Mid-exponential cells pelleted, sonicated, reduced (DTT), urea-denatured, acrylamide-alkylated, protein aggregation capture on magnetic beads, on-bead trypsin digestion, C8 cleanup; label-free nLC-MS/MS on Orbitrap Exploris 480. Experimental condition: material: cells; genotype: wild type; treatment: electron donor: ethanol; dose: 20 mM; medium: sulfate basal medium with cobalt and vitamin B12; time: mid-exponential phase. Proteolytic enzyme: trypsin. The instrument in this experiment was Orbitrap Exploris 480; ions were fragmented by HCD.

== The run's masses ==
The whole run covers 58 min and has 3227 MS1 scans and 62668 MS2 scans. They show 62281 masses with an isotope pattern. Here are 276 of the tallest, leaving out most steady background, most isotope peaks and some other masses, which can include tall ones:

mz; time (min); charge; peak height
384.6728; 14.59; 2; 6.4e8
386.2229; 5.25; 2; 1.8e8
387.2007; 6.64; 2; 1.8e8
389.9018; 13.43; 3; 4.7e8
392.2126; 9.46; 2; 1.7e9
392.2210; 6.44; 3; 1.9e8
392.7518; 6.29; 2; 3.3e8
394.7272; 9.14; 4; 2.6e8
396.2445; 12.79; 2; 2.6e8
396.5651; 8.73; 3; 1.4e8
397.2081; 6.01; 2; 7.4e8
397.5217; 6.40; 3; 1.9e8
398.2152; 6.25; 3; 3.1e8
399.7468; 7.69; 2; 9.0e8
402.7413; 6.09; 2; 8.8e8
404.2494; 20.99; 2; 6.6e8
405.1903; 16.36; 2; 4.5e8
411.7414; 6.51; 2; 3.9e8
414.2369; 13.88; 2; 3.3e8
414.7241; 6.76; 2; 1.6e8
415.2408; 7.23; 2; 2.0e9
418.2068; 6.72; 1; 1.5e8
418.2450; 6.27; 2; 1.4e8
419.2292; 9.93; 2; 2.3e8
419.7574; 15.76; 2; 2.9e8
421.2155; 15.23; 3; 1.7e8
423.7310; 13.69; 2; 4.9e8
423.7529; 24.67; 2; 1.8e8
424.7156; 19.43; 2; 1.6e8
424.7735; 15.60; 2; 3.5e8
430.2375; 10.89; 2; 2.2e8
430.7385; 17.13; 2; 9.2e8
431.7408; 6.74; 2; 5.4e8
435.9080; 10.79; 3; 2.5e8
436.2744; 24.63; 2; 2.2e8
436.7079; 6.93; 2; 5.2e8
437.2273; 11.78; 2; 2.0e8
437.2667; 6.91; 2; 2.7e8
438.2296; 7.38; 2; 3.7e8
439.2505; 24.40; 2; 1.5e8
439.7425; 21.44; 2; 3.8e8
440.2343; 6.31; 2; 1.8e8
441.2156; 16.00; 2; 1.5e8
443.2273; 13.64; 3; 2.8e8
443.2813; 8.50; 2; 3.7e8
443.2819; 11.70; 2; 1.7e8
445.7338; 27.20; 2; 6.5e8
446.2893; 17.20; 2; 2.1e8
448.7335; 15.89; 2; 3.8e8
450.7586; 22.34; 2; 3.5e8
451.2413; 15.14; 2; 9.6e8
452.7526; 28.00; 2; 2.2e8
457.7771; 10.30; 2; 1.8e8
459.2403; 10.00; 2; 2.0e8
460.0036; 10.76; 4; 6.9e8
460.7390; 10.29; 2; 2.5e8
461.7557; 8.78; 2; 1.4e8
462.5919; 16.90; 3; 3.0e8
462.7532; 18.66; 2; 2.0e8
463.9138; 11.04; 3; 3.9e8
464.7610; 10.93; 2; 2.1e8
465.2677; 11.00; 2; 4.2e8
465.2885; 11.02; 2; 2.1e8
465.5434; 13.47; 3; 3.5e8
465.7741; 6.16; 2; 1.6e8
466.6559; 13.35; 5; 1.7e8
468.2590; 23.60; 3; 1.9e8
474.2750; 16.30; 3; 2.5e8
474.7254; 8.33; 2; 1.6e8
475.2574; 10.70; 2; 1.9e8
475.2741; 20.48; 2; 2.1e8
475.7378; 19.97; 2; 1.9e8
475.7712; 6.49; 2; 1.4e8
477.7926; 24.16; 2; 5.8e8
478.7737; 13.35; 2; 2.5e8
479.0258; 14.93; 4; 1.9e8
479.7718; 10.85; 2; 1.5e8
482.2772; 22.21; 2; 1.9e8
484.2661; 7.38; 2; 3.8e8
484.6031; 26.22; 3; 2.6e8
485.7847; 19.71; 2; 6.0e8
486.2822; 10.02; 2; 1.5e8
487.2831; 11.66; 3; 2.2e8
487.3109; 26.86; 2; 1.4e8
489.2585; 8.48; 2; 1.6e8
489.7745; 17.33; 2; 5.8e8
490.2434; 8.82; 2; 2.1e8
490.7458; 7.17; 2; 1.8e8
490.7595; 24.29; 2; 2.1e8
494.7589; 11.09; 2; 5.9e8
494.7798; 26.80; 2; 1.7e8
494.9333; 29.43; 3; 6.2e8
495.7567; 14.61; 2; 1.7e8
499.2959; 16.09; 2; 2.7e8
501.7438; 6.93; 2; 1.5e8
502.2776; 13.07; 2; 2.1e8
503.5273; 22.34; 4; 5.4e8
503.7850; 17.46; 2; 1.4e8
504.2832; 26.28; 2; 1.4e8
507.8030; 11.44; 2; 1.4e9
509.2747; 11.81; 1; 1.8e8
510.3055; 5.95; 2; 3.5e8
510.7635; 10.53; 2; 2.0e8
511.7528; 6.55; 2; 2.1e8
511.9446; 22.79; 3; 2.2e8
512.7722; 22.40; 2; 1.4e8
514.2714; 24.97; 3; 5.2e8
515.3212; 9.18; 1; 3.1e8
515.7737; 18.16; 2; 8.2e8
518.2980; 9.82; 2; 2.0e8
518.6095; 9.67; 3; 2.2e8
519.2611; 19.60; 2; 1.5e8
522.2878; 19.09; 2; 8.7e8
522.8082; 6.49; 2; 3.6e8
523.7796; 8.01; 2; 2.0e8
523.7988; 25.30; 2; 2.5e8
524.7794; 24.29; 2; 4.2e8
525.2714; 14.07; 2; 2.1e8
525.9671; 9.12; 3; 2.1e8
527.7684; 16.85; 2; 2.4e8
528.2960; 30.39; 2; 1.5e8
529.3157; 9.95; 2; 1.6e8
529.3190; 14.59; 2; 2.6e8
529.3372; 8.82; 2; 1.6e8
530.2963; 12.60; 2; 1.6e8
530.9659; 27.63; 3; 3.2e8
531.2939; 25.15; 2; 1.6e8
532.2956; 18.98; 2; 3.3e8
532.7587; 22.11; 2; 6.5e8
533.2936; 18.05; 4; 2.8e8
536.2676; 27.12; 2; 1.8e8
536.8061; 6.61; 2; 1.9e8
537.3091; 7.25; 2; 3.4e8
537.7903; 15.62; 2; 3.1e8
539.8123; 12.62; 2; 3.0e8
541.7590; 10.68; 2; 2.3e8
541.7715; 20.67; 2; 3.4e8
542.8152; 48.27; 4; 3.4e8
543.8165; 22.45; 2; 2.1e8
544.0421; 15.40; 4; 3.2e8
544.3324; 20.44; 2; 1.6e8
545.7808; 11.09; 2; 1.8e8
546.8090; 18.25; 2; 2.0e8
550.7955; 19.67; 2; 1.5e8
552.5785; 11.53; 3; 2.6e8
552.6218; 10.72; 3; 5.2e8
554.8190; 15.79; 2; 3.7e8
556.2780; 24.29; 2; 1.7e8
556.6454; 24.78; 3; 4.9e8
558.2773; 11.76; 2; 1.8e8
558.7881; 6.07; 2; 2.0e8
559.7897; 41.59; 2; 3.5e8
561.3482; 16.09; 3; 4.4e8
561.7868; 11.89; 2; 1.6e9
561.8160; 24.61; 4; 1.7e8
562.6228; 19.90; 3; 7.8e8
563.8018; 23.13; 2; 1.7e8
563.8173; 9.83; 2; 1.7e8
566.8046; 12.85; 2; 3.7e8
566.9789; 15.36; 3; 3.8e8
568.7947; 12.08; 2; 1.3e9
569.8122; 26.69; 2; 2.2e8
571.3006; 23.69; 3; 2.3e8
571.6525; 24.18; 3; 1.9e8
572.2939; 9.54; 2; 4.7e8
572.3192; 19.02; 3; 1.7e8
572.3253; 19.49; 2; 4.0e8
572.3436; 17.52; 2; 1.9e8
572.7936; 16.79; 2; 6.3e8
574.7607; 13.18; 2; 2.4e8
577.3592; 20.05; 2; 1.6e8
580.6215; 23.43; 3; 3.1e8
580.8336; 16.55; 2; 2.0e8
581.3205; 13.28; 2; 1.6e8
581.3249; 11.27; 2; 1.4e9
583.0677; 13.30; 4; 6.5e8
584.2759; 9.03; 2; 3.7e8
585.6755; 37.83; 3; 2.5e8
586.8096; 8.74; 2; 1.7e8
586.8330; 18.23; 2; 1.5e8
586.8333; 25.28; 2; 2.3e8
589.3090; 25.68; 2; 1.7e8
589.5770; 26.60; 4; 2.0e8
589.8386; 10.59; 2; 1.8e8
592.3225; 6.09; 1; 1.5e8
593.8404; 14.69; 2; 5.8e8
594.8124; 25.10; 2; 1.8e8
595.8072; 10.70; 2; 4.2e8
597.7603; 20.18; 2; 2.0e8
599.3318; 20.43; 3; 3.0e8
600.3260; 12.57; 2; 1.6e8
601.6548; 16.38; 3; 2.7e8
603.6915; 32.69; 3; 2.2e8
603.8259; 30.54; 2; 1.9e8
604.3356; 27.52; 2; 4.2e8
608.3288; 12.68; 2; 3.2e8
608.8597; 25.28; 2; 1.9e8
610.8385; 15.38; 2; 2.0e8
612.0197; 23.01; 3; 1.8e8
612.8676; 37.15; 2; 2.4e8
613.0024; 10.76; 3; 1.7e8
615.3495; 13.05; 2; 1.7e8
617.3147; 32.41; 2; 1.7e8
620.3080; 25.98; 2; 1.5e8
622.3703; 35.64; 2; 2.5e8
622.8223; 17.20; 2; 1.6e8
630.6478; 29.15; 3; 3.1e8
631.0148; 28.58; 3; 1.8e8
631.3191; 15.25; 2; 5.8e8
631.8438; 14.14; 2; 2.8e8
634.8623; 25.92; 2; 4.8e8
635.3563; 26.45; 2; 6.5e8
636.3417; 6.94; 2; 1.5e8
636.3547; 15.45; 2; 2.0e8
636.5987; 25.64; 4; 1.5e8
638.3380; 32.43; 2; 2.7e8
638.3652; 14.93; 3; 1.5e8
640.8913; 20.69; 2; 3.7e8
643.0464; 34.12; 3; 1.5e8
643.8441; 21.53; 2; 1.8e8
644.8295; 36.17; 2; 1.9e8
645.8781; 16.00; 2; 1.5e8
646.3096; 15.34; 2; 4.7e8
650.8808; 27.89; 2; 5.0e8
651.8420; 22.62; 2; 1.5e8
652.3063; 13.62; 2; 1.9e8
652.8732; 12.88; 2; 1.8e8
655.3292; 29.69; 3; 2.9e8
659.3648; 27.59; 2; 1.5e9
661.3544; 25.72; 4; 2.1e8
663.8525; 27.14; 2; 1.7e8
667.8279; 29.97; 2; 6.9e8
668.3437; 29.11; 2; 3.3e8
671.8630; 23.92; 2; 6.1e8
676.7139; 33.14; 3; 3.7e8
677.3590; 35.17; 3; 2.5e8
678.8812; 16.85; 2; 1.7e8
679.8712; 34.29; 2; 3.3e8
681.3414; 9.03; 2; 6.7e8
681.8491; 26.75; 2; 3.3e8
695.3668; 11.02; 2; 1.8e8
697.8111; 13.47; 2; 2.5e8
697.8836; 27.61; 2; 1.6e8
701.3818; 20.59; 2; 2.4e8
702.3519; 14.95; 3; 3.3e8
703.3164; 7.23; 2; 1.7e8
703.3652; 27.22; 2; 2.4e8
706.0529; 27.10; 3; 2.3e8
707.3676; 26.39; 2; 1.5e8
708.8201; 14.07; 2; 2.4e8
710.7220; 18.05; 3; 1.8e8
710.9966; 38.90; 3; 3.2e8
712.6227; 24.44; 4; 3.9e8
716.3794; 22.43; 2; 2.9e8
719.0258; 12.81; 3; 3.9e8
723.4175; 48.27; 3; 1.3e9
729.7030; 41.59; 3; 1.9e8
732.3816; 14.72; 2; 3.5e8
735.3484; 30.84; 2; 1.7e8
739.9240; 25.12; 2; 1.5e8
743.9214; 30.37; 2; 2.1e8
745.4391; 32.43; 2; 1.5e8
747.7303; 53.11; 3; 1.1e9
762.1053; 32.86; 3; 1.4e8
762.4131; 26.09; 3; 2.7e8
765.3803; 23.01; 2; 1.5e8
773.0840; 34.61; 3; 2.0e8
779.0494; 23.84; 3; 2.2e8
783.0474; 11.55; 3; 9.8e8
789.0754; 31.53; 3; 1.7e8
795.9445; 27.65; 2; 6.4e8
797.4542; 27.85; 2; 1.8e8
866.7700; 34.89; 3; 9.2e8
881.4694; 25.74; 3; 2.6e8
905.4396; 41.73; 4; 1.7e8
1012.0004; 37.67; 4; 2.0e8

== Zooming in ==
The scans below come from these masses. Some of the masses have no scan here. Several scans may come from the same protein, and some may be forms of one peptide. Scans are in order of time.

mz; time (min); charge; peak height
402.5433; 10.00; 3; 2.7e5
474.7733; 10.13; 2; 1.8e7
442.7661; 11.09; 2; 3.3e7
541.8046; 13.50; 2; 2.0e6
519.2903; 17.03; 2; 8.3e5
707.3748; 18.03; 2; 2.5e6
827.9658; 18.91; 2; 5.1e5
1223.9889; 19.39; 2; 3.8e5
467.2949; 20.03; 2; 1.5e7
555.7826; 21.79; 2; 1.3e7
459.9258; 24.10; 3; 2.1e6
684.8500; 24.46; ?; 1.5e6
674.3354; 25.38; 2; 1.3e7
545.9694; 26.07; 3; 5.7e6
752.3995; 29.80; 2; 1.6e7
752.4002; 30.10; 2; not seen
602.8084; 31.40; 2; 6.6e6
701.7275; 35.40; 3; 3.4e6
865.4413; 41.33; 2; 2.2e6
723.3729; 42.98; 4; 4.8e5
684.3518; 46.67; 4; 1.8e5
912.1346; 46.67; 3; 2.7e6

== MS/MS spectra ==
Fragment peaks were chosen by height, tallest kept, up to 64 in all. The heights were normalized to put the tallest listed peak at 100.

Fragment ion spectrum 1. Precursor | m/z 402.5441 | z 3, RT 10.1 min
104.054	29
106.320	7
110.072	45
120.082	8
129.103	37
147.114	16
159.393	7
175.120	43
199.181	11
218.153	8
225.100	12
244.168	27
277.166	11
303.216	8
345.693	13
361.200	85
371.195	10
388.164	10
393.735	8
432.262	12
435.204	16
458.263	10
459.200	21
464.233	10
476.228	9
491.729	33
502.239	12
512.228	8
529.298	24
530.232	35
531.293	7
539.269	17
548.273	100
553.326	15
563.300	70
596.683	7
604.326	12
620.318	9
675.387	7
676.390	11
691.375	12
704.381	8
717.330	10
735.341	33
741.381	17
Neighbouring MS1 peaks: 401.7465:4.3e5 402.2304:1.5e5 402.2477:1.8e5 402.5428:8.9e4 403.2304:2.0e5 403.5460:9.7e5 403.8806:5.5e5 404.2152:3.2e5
Interpreted peaks:
y1 147.114
y2 303.216
y3 432.262
y4 563.300
y5 676.390
b2 225.100
b3 388.164
b4 459.200
b5 530.232
y1-H2O 129.103
b5-H2O 512.228
imm. M 104.054
imm. H 110.072
Likeliest peptide: HSYAAIMERK
Probability: 99%
From: Flavoredoxin (C3Y92_15270, A0A4P6HP93, Solidesulfovibrio carbinolicus)

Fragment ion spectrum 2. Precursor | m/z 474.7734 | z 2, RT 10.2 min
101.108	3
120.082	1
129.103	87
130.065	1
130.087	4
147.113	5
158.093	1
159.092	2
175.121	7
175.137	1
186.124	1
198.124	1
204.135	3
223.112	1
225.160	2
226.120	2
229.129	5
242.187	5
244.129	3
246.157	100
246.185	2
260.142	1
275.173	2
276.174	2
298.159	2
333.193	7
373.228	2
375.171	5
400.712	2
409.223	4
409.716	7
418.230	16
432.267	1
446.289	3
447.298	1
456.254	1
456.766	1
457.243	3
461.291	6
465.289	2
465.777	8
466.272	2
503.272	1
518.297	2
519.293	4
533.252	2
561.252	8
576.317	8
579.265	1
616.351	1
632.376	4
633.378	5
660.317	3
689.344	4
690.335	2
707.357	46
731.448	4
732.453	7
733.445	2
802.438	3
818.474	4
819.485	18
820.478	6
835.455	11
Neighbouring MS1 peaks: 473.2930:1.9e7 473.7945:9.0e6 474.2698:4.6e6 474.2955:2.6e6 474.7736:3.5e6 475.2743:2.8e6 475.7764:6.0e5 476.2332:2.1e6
Interpreted peaks:
y1 147.113
y2 333.193
y3 461.291
y4 576.317
y5 707.357
y6 835.455
y6 2+ 418.230
b2 242.187
b3 373.228
b5 616.351
b6 802.438
y1-H2O 129.103
y1-NH3 130.087
y5-H2O 689.344
y5-NH3 690.335
y6-H2O 2+ 409.223
y6-NH3 2+ 409.716
b2-NH3 225.160
int. KMD 375.171
int. MDKW 561.252
imm. K 101.108
imm. W 159.092
Likeliest peptide: LKMDKWK
Probability: 99%
From: Arginine biosynthesis bifunctional protein ArgJ (argJ, A0A4P6HY75, Solidesulfovibrio carbinolicus)

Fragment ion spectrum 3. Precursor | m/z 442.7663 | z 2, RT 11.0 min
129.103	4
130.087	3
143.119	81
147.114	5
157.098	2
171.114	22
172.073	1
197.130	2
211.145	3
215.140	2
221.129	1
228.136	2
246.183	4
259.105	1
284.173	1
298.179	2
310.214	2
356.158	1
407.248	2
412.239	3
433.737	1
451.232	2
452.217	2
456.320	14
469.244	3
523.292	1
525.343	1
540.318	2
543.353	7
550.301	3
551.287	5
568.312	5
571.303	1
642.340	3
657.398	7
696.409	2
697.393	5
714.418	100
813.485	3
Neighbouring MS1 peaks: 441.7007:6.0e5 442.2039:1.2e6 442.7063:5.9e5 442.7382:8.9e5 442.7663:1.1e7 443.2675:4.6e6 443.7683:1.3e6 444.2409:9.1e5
Interpreted peaks:
y1 147.114
y2 246.183
y4 456.320
y5 543.353
y6 657.398
y7 714.418
y8 813.485
y8 2+ 407.248
b2 171.114
b3 228.136
y1-H2O 129.103
y1-NH3 130.087
y5-H2O 525.343
y7-H2O 696.409
y7-NH3 697.393
a2 143.119
int. VG 157.098
int. GN 172.073
int. PL 211.145
int. GNS 259.105
int. SPL 298.179
int. PLV 310.214
int. GNSP 356.158
Likeliest peptide: AVGNSPLVK
Probability: 99%
From: Arginine biosynthesis bifunctional protein ArgJ (argJ, A0A4P6HY75, Solidesulfovibrio carbinolicus)

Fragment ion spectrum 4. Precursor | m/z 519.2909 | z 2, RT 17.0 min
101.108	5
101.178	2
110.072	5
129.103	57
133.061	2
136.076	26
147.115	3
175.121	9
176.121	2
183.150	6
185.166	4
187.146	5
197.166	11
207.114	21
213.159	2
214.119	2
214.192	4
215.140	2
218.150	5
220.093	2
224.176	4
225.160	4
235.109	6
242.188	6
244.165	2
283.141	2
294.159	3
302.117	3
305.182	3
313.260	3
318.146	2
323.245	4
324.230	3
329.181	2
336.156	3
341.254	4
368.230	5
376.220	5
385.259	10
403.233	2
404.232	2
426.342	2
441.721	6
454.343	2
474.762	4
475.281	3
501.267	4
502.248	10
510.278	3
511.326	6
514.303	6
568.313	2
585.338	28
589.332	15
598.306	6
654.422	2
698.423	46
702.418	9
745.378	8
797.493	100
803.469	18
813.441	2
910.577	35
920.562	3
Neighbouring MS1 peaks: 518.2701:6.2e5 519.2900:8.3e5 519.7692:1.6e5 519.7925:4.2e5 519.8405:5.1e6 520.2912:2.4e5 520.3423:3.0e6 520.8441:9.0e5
Interpreted peaks:
y1 147.115
y2 218.150
y3 305.182
y4 376.220
y6 589.332
y7 702.418
y8 803.469
b2 235.109
b3 336.156
y1-H2O 129.103
y9-H2O 2+ 474.762
b3-H2O 318.146
a2 207.114
p-H2O 2+ 510.278
int. TIN 329.181
imm. K 101.108
imm. Y 136.076
Likeliest peptide: AYTINVASAK
Probability: 99%
From: Flavoredoxin (C3Y92_15270, A0A4P6HP93, Solidesulfovibrio carbinolicus)
Likely interfering peptide: KIVLAEPIR (2+, m/z 519.84): y1 175.121, b2 242.188, b3 341.254, y3 385.259, b4 454.343, y4 514.303, y5 585.338, b6 654.422, y6 698.423, y7 797.493, y8 910.577

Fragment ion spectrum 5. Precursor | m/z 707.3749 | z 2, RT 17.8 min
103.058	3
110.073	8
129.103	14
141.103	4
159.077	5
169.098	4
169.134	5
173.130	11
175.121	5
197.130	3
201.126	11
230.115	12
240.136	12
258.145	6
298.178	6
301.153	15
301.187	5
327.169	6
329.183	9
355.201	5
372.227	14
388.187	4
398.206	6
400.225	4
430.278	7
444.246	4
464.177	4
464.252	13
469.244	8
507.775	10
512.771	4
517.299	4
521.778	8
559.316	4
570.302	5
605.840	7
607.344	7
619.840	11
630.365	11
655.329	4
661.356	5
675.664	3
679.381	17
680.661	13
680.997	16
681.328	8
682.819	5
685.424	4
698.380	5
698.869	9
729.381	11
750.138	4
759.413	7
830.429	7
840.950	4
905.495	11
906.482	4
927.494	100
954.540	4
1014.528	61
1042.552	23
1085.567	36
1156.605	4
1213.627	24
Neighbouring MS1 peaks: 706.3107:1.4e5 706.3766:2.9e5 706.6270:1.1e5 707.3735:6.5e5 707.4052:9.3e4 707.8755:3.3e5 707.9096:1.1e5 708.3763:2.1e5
Interpreted peaks:
y1 175.121
y4 430.278
y5 559.316
y6 630.365
y7 759.413
y8 830.429
y9 927.494
y9 2+ 464.252
y10 1014.528
y10 2+ 507.775
y11 1085.567
y12 1156.605
y13 1213.627
b2 201.126
b3 258.145
b4 329.183
b5 400.225
b8 655.329
y12-NH3 2+ 570.302
b3-H2O 240.136
b6-H2O 469.244
a2 173.130
a4 301.187
a5 372.227
p-H2O 2+ 698.380
p-NH3 2+ 698.869
int. PA-CO 141.103
int. TG 159.077
int. PA 169.098
int. TGA 230.115
int. TGAA 301.153
int. AASP 327.169
Likeliest peptide: VTGAASPAEAELAAR
Probability: 99%
From: Arginine biosynthesis bifunctional protein ArgJ (argJ, A0A4P6HY75, Solidesulfovibrio carbinolicus)

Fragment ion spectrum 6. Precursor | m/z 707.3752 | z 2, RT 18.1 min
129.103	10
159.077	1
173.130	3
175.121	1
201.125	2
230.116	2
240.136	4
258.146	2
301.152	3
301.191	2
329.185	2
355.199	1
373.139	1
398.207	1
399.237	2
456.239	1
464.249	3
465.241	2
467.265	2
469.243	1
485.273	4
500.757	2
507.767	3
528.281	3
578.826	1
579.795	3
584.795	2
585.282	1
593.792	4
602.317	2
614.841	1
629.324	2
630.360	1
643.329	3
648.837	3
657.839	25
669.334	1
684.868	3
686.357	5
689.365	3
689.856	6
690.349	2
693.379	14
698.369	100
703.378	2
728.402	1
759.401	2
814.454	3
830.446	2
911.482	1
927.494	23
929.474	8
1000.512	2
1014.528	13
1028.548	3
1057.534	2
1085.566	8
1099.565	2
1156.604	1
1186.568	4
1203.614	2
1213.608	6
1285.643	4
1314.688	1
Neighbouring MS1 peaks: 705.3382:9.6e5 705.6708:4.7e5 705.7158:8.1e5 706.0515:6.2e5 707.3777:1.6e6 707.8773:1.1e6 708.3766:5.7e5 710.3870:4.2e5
The same precursor as scan 5 and at about the same time. The peaks in common include scan 5's y7, y8, y9, y9 2+, y10, y10 2+, y11 and y12.
Interpreted peaks:
y1 175.121
y6 630.360
y7 759.401
y8 830.446
y9 927.494
y9 2+ 464.249
y10 1014.528
y10 2+ 507.767
y11 1085.566
y12 1156.604
y14 2+ 657.839
b2 201.125
b3 258.146
b4 329.185
y14-H2O 2+ 648.837
b3-H2O 240.136
b6-H2O 469.243
a2 173.130
a4 301.191
p-H2O 2+ 698.369
int. TG 159.077
int. TGA 230.116
int. TGAA 301.152
Likeliest peptide: VTGAASPAEAELAAR
Probability: 99%
From: Arginine biosynthesis bifunctional protein ArgJ (argJ, A0A4P6HY75, Solidesulfovibrio carbinolicus)

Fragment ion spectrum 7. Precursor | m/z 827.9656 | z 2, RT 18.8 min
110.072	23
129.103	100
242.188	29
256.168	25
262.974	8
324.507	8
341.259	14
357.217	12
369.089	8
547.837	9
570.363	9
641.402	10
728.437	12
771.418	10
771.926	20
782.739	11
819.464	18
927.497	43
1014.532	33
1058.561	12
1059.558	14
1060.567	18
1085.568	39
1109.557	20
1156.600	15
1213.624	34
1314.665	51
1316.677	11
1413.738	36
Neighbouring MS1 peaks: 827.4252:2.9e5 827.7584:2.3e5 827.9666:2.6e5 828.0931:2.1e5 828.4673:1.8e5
Compared with scan 6, the neutral mass is about 241.18 Da heavier. Recurring here: scan 6's y9, y10, y11 and y12. Moved by the same mass: scan 6's b4 to 570.363 (b6 here).
Interpreted peaks:
y9 927.497
y10 1014.532
y11 1085.568
y12 1156.600
y13 1213.624
y14 1314.665
y15 1413.738
y16 2+ 771.418
b2 242.188
b3 341.259
b6 570.363
b7 641.402
b8 728.437
p-NH3 2+ 819.464
int. LAA 256.168
Likeliest peptide: IKVTGAASPAEAELAAR
Probability: 99%
From: Arginine biosynthesis bifunctional protein ArgJ (argJ, A0A4P6HY75, Solidesulfovibrio carbinolicus)

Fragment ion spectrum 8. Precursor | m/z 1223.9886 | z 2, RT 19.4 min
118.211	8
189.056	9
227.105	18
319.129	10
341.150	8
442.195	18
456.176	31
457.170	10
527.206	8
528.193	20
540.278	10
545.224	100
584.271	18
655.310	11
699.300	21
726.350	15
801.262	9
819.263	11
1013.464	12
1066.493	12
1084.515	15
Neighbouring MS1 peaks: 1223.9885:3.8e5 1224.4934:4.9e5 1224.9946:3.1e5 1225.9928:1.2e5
Interpreted peaks:
y3 319.129
y5 545.224
b7 540.278
b8 655.310
b9 726.350
b12 1013.464
y5-NH3 528.193
b13-H2O 1066.493
int. PE 227.105
int. PEN 341.150
int. PGTAD 442.195
int. DPEN 456.176
Likeliest peptide: AAAPGTADAADTAATDDADDDPENDA
Probability: 60%
Other possibilities: none of these (confidence 40%)
From: Ribosomal silencing factor RsfS (rsfS, A0A4P6HMJ9, Solidesulfovibrio carbinolicus), if the peptide is right

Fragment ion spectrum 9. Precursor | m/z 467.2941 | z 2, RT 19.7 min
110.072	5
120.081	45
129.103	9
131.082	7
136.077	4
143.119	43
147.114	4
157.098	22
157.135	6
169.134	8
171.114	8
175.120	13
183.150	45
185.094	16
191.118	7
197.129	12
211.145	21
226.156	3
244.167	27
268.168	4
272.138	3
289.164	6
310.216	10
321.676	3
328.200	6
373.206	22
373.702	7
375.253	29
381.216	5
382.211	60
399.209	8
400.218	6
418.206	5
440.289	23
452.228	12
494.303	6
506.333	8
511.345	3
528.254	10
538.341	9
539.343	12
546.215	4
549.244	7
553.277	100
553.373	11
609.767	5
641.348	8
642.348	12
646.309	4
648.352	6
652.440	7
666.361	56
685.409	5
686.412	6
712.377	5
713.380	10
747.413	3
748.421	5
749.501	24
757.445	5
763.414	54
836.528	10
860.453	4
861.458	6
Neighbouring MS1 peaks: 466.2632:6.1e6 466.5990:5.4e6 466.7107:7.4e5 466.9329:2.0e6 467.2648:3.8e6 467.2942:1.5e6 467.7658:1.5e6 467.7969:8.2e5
Interpreted peaks:
y1 147.114
y2 244.167
y4 440.289
y5 553.373
y6 652.440
y7 749.501
y7 2+ 375.253
y8 836.528
b2 185.094
b4 381.216
b5 494.303
y1-H2O 129.103
y2-H2O 226.156
a2 157.098
int. PVI 310.216
Likeliest peptide: PSPVIPVPK
Probability: 99%
From: Arginine biosynthesis bifunctional protein ArgJ (argJ, A0A4P6HY75, Solidesulfovibrio carbinolicus)
Likely interfering peptide: GLPLTYNR (2+, m/z 467.27): b2 171.114, y1 175.120, b3 268.168, y2 289.164, y3 452.228, y4 553.277, y5 666.361, y6 763.414

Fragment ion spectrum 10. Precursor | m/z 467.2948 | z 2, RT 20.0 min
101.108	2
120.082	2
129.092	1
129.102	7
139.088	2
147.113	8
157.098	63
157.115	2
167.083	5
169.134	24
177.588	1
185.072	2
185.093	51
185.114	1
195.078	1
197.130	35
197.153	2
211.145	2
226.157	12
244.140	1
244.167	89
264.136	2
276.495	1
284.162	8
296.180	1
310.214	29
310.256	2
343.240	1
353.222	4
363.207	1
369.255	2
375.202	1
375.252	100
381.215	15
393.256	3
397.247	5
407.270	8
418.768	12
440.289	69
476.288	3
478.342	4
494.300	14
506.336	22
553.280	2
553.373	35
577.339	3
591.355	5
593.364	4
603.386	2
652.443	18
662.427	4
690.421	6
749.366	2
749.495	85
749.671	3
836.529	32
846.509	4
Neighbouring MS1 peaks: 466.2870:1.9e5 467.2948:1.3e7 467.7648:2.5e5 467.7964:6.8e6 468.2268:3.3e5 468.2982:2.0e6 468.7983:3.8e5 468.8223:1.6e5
Same precursor as scan 9 and at about the same time. Shared peaks include scan 9's y1, y2, y4, y5, y6, y7, y7 2+ and y8.
Interpreted peaks:
y1 147.113
y2 244.167
y4 440.289
y5 553.373
y6 652.443
y7 749.495
y7 2+ 375.252
y8 836.529
y8 2+ 418.768
b2 185.093
b4 381.215
b5 494.300
b6 591.355
b7 690.421
y1-H2O 129.102
y2-H2O 226.157
b2-H2O 167.083
b3-H2O 264.136
b4-H2O 363.207
b5-H2O 476.288
a2 157.098
a4 353.222
a7 662.427
int. PV-CO 169.134
int. PV 197.130
int. IP 211.145
int. SPV 284.162
int. PVI 310.214
int. SPVI 397.247
int. PVIP 407.270
int. PVIPV 506.336
int. PVIPVP 603.386
imm. K 101.108
Likeliest peptide: PSPVIPVPK
Probability: 99%
From: Arginine biosynthesis bifunctional protein ArgJ (argJ, A0A4P6HY75, Solidesulfovibrio carbinolicus)

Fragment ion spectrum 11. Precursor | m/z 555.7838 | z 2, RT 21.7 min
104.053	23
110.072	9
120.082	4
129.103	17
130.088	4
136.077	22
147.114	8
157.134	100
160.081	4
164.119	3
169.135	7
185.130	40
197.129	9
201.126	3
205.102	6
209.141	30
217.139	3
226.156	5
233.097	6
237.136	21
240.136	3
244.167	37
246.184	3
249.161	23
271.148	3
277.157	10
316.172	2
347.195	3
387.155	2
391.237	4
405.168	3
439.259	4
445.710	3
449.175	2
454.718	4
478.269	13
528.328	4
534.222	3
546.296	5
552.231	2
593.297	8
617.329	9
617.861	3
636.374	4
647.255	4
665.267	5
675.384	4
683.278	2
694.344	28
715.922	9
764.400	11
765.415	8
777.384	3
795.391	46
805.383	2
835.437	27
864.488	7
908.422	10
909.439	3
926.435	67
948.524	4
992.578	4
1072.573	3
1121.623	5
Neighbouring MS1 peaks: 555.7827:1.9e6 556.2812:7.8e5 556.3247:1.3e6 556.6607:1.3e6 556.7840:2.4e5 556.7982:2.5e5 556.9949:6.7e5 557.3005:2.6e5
Interpreted peaks:
y1 147.114
y2 244.167
y3 391.237
y4 478.269
y5 593.297
y6 694.344
y7 795.391
y8 926.435
b2 185.130
b3 316.172
y1-H2O 129.103
y1-NH3 130.088
y2-H2O 226.156
y7-H2O 777.384
y8-H2O 908.422
y8-H2O 2+ 454.718
a2 157.134
int. MT-CO 205.102
int. MT 233.097
int. MTTD 449.175
imm. M 104.053
imm. F 120.082
Likeliest peptide: AIMTTDSFPK
Probability: 99%
From: Arginine biosynthesis bifunctional protein ArgJ (argJ, A0A4P6HY75, Solidesulfovibrio carbinolicus)
Likely interfering peptide: HVPVIEKVEGGYLVK (3+, m/z 556.32): b2 237.136, y2 246.184, y6 636.374, b6 675.384, y7 765.415, y8 864.488, y9 992.578, y10 1121.623

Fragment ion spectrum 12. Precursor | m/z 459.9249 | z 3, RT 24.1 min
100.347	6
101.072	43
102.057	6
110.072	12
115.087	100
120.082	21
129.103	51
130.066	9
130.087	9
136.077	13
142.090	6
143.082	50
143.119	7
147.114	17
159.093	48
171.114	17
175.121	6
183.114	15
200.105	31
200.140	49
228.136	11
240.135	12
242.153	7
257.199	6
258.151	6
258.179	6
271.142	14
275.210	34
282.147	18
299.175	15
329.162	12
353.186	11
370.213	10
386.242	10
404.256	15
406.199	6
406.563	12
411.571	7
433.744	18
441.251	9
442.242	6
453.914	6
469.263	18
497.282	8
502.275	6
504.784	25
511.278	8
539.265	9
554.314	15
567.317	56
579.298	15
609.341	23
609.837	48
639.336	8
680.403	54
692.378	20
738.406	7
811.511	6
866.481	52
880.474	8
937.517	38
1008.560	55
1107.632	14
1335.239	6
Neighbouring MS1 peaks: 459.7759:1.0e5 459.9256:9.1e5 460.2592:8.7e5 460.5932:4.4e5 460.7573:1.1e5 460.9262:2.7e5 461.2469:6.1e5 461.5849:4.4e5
Interpreted peaks:
y1 147.114
y2 275.210
y3 404.256
y4 567.317
y5 680.403
y6 866.481
y6 2+ 433.744
y7 937.517
y7 2+ 469.263
y8 1008.560
y8 2+ 504.784
y9 1107.632
y9 2+ 554.314
b2 143.082
b3 271.142
b4 370.213
b5 441.251
y1-H2O 129.103
y1-NH3 130.087
y2-H2O 257.199
y2-NH3 258.179
y3-H2O 386.242
y10-H2O 2+ 609.341
y10-NH3 2+ 609.837
b4-NH3 353.186
a2 115.087
p-H2O 3+ 453.914
int. VA-CO 143.119
int. VA 171.114
int. AQ 200.105
int. QV-CO 200.140
int. QV 228.136
int. VAA 242.153
int. AQV 299.175
int. AAW 329.162
int. LYE 406.199
imm. Q 101.072
imm. E 102.057
imm. Y 136.077
imm. W 159.093
Likeliest peptide: AAQVAAWLYEKK
Probability: 99%
From: Ribosomal silencing factor RsfS (rsfS, A0A4P6HMJ9, Solidesulfovibrio carbinolicus)

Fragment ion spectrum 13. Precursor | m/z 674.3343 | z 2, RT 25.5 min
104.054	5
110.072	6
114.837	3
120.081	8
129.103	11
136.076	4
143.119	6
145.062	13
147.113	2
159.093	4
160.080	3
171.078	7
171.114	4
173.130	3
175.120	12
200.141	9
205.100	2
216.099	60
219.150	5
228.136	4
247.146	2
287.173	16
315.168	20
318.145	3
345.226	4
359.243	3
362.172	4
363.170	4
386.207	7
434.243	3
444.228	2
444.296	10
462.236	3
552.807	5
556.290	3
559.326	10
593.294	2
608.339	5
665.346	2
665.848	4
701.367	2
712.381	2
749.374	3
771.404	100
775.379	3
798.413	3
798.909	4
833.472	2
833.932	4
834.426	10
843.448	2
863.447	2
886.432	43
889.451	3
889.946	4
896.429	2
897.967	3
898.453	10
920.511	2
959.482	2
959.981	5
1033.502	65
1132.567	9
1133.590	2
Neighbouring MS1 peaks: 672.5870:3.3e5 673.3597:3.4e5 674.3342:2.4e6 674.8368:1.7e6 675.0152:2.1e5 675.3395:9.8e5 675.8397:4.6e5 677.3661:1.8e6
Interpreted peaks:
y1 175.120
y3 345.226
y4 444.296
y5 559.326
y7 771.404
y7 2+ 386.207
y8 886.432
y9 1033.502
y10 1132.567
b2 145.062
b3 216.099
b4 315.168
b5 462.236
b5-H2O 444.228
a4 287.173
a5 434.243
int. AV-CO 143.119
int. AV 171.114
int. VF-CO 219.150
int. GAV 228.136
int. VF 247.146
int. VFD 362.172
imm. F 120.081
Likeliest peptide: SGAVFDPDDVAVR
Probability: 99%
From: Arginine biosynthesis bifunctional protein ArgJ (argJ, A0A4P6HY75, Solidesulfovibrio carbinolicus)

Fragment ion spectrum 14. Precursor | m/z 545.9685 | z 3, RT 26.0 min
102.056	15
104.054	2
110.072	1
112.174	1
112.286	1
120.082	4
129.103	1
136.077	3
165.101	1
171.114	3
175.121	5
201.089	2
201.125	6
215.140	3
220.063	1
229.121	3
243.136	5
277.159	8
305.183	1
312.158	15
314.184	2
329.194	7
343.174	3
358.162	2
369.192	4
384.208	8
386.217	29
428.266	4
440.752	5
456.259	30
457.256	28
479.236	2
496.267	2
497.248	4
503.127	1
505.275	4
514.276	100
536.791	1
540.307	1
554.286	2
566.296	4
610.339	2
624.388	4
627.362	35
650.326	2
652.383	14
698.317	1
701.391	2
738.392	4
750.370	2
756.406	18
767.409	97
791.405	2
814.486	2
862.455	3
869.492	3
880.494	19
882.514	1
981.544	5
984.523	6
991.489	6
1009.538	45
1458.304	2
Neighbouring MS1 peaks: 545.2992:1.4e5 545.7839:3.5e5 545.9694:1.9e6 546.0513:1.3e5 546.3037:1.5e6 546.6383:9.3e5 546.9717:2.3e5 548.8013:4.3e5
Interpreted peaks:
y1 175.121
y3 329.194
y3 2+ 165.101
y4 386.217
y5 457.256
y6 514.276
y7 627.362
y7 2+ 314.184
y8 756.406
y9 869.492
y10 984.523
b3 343.174
b4 456.259
b5 2+ 277.159
b6 652.383
b7 767.409
b7 2+ 384.208
b8 880.494
b8 2+ 440.752
b9 1009.538
b9 2+ 505.275
y4-NH3 369.192
y6-NH3 497.248
y7-NH3 610.339
y8-H2O 738.392
b9-H2O 2+ 496.267
a4 428.266
a6 624.388
a9 981.544
int. LG 171.114
int. DI-CO 201.125
int. EI-CO 215.140
int. DI 229.121
int. EI 243.136
int. PVD 312.158
int. DIE 358.162
int. PVDIE 554.286
imm. E 102.056
Likeliest peptide: RGEIPVDIELGAGPGR
Probability: 99%
From: Arginine biosynthesis bifunctional protein ArgJ (argJ, A0A4P6HY75, Solidesulfovibrio carbinolicus)

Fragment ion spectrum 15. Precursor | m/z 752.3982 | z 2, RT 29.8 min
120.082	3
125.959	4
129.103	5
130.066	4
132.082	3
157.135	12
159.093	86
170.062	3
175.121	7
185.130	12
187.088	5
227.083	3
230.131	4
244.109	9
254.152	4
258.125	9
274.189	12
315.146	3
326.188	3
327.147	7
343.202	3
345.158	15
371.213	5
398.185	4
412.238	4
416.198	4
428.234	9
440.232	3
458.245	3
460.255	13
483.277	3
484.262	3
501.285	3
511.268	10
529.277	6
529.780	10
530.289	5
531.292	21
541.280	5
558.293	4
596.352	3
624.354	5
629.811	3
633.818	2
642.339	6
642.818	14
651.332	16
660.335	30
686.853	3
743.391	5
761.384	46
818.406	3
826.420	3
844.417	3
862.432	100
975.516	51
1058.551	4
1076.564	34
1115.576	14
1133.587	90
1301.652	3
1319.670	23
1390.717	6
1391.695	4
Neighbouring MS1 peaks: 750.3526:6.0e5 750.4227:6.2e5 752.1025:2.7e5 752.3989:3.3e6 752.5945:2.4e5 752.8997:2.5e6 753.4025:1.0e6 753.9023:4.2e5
Interpreted peaks:
y1 175.121
y2 274.189
y4 460.255
y5 531.292
y6 660.335
y7 761.384
y8 862.432
y9 975.516
y10 1076.564
y11 1133.587
y12 1319.670
y13 1390.717
b2 185.130
b3 371.213
b4 428.234
b5 529.277
y8-H2O 844.417
y10-H2O 1058.551
y10-H2O 2+ 529.780
y11-H2O 1115.576
y11-H2O 2+ 558.293
y12-H2O 1301.652
y12-H2O 2+ 651.332
y13-H2O 2+ 686.853
b5-H2O 511.268
b6-H2O 624.354
a2 157.135
a5 501.285
p-H2O 2+ 743.391
int. AW-CO 230.131
int. WG 244.109
int. AW 258.125
int. AWG 315.146
int. WGT-H2O 327.147
int. WGT 345.158
int. AWGT 416.198
int. WGTL 458.245
imm. W 159.093
Likeliest peptide: IAWGTLTTEAGEVR
Probability: 99%
From: Arginine biosynthesis bifunctional protein ArgJ (argJ, A0A4P6HY75, Solidesulfovibrio carbinolicus)

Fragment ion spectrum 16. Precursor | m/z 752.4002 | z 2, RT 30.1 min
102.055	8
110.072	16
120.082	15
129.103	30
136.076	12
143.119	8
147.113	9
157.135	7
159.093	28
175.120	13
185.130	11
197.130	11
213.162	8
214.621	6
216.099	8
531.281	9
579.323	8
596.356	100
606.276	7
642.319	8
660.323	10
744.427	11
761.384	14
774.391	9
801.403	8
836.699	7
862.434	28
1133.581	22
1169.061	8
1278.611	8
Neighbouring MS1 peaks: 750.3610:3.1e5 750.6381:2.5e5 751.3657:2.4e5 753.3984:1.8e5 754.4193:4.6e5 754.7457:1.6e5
Same precursor as scan 15 and at about the same time. Recurring here: that scan's b2, y1, y6, y7, y8 and y11.
Interpreted peaks:
y1 175.120
y6 660.323
y7 761.384
y8 862.434
y11 1133.581
b2 185.130
y6-H2O 642.319
a2 157.135
imm. E 102.055
imm. W 159.093
Likeliest peptide: IAWGTLTTEAGEVR
Probability: 99%
From: Arginine biosynthesis bifunctional protein ArgJ (argJ, A0A4P6HY75, Solidesulfovibrio carbinolicus)

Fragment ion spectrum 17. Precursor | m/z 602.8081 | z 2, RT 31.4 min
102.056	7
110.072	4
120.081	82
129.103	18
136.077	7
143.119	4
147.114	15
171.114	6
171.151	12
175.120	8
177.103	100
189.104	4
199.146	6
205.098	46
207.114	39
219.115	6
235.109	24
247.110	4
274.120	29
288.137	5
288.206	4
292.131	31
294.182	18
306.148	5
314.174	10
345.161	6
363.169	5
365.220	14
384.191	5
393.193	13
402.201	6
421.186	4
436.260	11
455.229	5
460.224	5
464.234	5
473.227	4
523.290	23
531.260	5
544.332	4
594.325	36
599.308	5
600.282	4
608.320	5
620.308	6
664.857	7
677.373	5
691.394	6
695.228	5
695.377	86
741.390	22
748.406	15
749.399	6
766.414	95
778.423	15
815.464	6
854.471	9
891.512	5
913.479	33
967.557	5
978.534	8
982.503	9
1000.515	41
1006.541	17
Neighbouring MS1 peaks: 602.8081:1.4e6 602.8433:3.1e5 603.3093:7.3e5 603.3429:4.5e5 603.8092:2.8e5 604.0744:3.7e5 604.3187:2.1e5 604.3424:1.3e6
Interpreted peaks:
y1 147.114
y2 294.182
y3 365.220
y4 436.260
y5 523.290
y6 594.325
y7 695.377
y8 766.414
y9 913.479
y10 1000.515
b2 205.098
b3 292.131
y1-H2O 129.103
y8-H2O 748.406
y10-H2O 982.503
b3-H2O 274.120
b4-H2O 421.186
a2 177.103
int. FS-CO 207.114
int. FA 219.115
int. FS 235.109
int. SFA-H2O 288.137
int. SFA 306.148
imm. F 120.081
Likeliest peptide: GFSFATASAAFK
Probability: 99%
From: Arginine biosynthesis bifunctional protein ArgJ (argJ, A0A4P6HY75, Solidesulfovibrio carbinolicus)

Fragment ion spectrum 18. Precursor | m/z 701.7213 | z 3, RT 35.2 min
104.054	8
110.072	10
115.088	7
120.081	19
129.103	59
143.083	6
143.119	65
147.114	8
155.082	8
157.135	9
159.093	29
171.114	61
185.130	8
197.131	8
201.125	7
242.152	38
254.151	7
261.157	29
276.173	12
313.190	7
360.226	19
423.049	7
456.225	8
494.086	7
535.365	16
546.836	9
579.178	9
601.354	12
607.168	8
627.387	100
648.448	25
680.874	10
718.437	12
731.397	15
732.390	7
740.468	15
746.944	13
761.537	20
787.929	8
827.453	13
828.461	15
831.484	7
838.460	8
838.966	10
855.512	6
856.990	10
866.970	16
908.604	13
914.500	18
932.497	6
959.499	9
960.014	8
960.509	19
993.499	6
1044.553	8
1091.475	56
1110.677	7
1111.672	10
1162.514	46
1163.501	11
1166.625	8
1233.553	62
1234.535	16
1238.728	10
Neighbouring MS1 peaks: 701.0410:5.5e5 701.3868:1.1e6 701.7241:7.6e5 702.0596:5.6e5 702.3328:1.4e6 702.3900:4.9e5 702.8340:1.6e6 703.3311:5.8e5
Interpreted peaks:
y1 147.114
y13 2+ 680.874
y14 2+ 731.397
y15 2+ 787.929
y16 2+ 838.460
y17 2+ 866.970
y18 2+ 960.014
b2 185.130
b10 1044.553
y1-H2O 129.103
y2-NH3 201.125
a2 157.135
imm. M 104.054
imm. W 159.093
y16 2+ iso1 838.966
Likeliest peptide: IAWGTLTTEAGEVRVLGMAK
Probability: 90%
From: Arginine biosynthesis bifunctional protein ArgJ (argJ, A0A4P6HY75, Solidesulfovibrio carbinolicus)

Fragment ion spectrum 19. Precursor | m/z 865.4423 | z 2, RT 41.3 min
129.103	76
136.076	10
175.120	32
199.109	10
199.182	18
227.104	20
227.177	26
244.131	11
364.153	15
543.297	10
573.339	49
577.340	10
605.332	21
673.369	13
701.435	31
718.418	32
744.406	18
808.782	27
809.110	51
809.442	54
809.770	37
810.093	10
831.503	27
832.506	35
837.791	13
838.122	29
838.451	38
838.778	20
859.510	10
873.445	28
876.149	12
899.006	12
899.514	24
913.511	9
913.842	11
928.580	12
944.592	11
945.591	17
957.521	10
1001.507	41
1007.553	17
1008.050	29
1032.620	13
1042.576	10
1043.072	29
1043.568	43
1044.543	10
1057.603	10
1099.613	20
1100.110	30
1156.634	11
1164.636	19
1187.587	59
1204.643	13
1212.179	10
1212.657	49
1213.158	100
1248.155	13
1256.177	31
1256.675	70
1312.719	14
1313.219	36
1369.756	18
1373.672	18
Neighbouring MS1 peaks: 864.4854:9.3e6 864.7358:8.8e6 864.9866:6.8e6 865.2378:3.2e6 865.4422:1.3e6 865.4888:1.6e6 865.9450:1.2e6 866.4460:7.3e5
Interpreted peaks:
y1 175.120
y7 673.369
y8 744.406
y9 873.445
y10 1001.507
y11 1187.587
y12 1373.672
b3 244.131
b5 543.297
a2 129.103
Likeliest peptide: VGSLWWQEAVAAAADR
Probability: 99%
From: Arginine biosynthesis bifunctional protein ArgJ (argJ, A0A4P6HY75, Solidesulfovibrio carbinolicus)

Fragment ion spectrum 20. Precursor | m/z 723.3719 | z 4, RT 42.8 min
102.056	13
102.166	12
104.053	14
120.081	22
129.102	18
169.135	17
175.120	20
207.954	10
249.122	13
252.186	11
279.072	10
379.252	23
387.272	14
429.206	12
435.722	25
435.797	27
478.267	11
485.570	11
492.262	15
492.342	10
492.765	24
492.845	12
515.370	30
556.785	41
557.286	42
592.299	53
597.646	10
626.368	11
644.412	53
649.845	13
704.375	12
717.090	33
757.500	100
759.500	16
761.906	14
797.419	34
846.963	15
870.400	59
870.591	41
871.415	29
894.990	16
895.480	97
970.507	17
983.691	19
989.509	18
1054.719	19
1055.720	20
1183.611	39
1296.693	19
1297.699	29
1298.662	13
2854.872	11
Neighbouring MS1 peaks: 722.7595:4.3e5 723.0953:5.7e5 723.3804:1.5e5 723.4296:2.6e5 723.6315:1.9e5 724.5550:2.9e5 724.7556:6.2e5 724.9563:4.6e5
Interpreted peaks:
y1 175.120
y13 2+ 761.906
y14 2+ 797.419
y15 2+ 846.963
y16 2+ 895.480
y18 2+ 989.509
b10 970.507
imm. E 102.056
imm. M 104.053
imm. F 120.081
Likeliest peptide: IGGVPVFENGMPVADDLDALLAPHMRR
Probability: 90%
From: Arginine biosynthesis bifunctional protein ArgJ (argJ, A0A4P6HY75, Solidesulfovibrio carbinolicus)

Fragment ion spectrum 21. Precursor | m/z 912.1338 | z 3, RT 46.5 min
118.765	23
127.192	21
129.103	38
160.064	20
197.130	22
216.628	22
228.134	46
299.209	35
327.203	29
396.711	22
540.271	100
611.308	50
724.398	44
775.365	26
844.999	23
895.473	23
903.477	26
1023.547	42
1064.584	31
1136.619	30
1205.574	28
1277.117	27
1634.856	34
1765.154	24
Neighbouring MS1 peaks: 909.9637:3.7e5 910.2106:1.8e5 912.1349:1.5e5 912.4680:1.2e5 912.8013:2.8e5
Interpreted peaks:
y4 540.271
y5 611.308
y6 724.398
y9 1023.547
y10 1136.619
b3 228.134
b4 327.203
b9-H2O 895.473
a4 299.209
int. VP 197.130
Likeliest peptide: IGGVPVFENGMPVADDLDALLAPHMR
Probability: 90%
From: Arginine biosynthesis bifunctional protein ArgJ (argJ, A0A4P6HY75, Solidesulfovibrio carbinolicus)

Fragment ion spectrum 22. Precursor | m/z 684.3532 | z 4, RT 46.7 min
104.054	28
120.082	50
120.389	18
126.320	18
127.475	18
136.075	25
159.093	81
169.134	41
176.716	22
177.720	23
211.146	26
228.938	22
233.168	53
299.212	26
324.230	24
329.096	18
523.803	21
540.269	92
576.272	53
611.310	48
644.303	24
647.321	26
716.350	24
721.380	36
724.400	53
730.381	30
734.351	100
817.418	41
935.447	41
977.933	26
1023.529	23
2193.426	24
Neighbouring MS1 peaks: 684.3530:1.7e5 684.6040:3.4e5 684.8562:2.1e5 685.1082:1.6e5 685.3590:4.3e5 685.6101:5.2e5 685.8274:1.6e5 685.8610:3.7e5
The same neutral mass as scan 21, in a different charge state and at about the same time. Shared peaks include scan 21's y4, y5, y6 and y9.
Interpreted peaks:
y4 540.269
y5 611.310
y6 724.400
y9 1023.529
y15 2+ 817.418
int. PVFENG 644.303
imm. M 104.054
imm. F 120.082
Likeliest peptide: IGGVPVFENGMPVADDLDALLAPHMR
Probability: 60%
Other possibilities: none of these (confidence 40%)
From: Arginine biosynthesis bifunctional protein ArgJ (argJ, A0A4P6HY75, Solidesulfovibrio carbinolicus), if the peptide is right

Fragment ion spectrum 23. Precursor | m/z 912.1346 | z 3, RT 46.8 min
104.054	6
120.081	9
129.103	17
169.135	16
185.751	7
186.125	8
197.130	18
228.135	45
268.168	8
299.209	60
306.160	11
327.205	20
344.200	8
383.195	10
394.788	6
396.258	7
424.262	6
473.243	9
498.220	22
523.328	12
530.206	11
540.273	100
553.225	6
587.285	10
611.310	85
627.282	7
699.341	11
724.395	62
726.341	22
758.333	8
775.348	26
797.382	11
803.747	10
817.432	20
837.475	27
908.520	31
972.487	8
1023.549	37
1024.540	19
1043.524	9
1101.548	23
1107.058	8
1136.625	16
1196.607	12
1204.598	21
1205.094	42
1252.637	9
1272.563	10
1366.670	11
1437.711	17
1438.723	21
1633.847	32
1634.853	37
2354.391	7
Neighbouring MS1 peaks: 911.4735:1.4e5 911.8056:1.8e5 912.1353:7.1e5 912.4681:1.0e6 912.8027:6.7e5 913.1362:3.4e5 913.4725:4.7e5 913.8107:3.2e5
Same precursor as scan 21 and at about the same time. Recurring here: scan 21's b3, b4, y4, y5, y6, y9 and y10.
Interpreted peaks:
y2 306.160
y4 540.273
y5 611.310
y6 724.395
y7 837.475
y8 908.520
y9 1023.549
y10 1136.625
y12 1366.670
y13 1437.711
y15 1633.847
y15 2+ 817.432
y22 2+ 1204.598
b3 228.135
b4 327.205
b5 424.262
b6 523.328
b11 1101.548
a4 299.209
int. VP-CO 169.135
int. VP 197.130
int. PVA 268.168
int. PVF 344.200
int. PVAD 383.195
int. PVFE 473.243
int. PVADD 498.220
int. PVFEN 587.285
imm. M 104.054
imm. F 120.081
y22 2+ iso1 1205.094
y13 iso1 1438.723
y15 iso1 1634.853
Likeliest peptide: IGGVPVFENGMPVADDLDALLAPHMR
Probability: 99%
From: Arginine biosynthesis bifunctional protein ArgJ (argJ, A0A4P6HY75, Solidesulfovibrio carbinolicus)

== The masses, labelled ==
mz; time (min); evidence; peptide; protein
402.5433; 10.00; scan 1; HSYAAIMERK; Flavoredoxin (A0A4P6HP93)
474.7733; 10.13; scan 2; LKMDKWK; argJ
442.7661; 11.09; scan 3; AVGNSPLVK; argJ
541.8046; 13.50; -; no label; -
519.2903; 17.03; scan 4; AYTINVASAK; Flavoredoxin (A0A4P6HP93)
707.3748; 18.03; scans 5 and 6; VTGAASPAEAELAAR; argJ
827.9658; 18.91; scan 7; IKVTGAASPAEAELAAR; argJ
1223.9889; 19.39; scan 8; AAAPGTADAADTAATDDADDDPENDA (uncertain); rsfS, if the peptide is right
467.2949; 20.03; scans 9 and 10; PSPVIPVPK; argJ
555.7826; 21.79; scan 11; AIMTTDSFPK; argJ
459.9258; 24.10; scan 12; AAQVAAWLYEKK; rsfS
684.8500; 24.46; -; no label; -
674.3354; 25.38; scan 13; SGAVFDPDDVAVR; argJ
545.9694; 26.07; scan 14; RGEIPVDIELGAGPGR; argJ
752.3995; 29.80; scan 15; IAWGTLTTEAGEVR; argJ
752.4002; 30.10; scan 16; IAWGTLTTEAGEVR; argJ
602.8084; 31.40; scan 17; GFSFATASAAFK; argJ
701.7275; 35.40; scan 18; IAWGTLTTEAGEVRVLGMAK; argJ
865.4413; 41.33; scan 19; VGSLWWQEAVAAAADR; argJ
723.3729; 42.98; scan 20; IGGVPVFENGMPVADDLDALLAPHMRR; argJ
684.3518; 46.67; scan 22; IGGVPVFENGMPVADDLDALLAPHMR (uncertain); argJ, if the peptide is right
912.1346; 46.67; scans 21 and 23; IGGVPVFENGMPVADDLDALLAPHMR; argJ

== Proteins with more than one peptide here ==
- Scans 1 and 4: 2 peptides of Flavoredoxin (C3Y92_15270, A0A4P6HP93, Solidesulfovibrio carbinolicus). These scans cover residues 55-74 of its 188 residues.
- Scans 2, 3, 5, 6, 7, 9, 10, 11, 13, 14, 15, 16, 17, 18, 19, 20, 21 and 23: 14 peptides of Arginine biosynthesis bifunctional protein ArgJ (argJ, A0A4P6HY75, Solidesulfovibrio carbinolicus). These scans cover residues 2-22, 121-127, 148-177, 199-214, 280-305 and 325-379 of its 400 residues. Scan 22 may belong here too.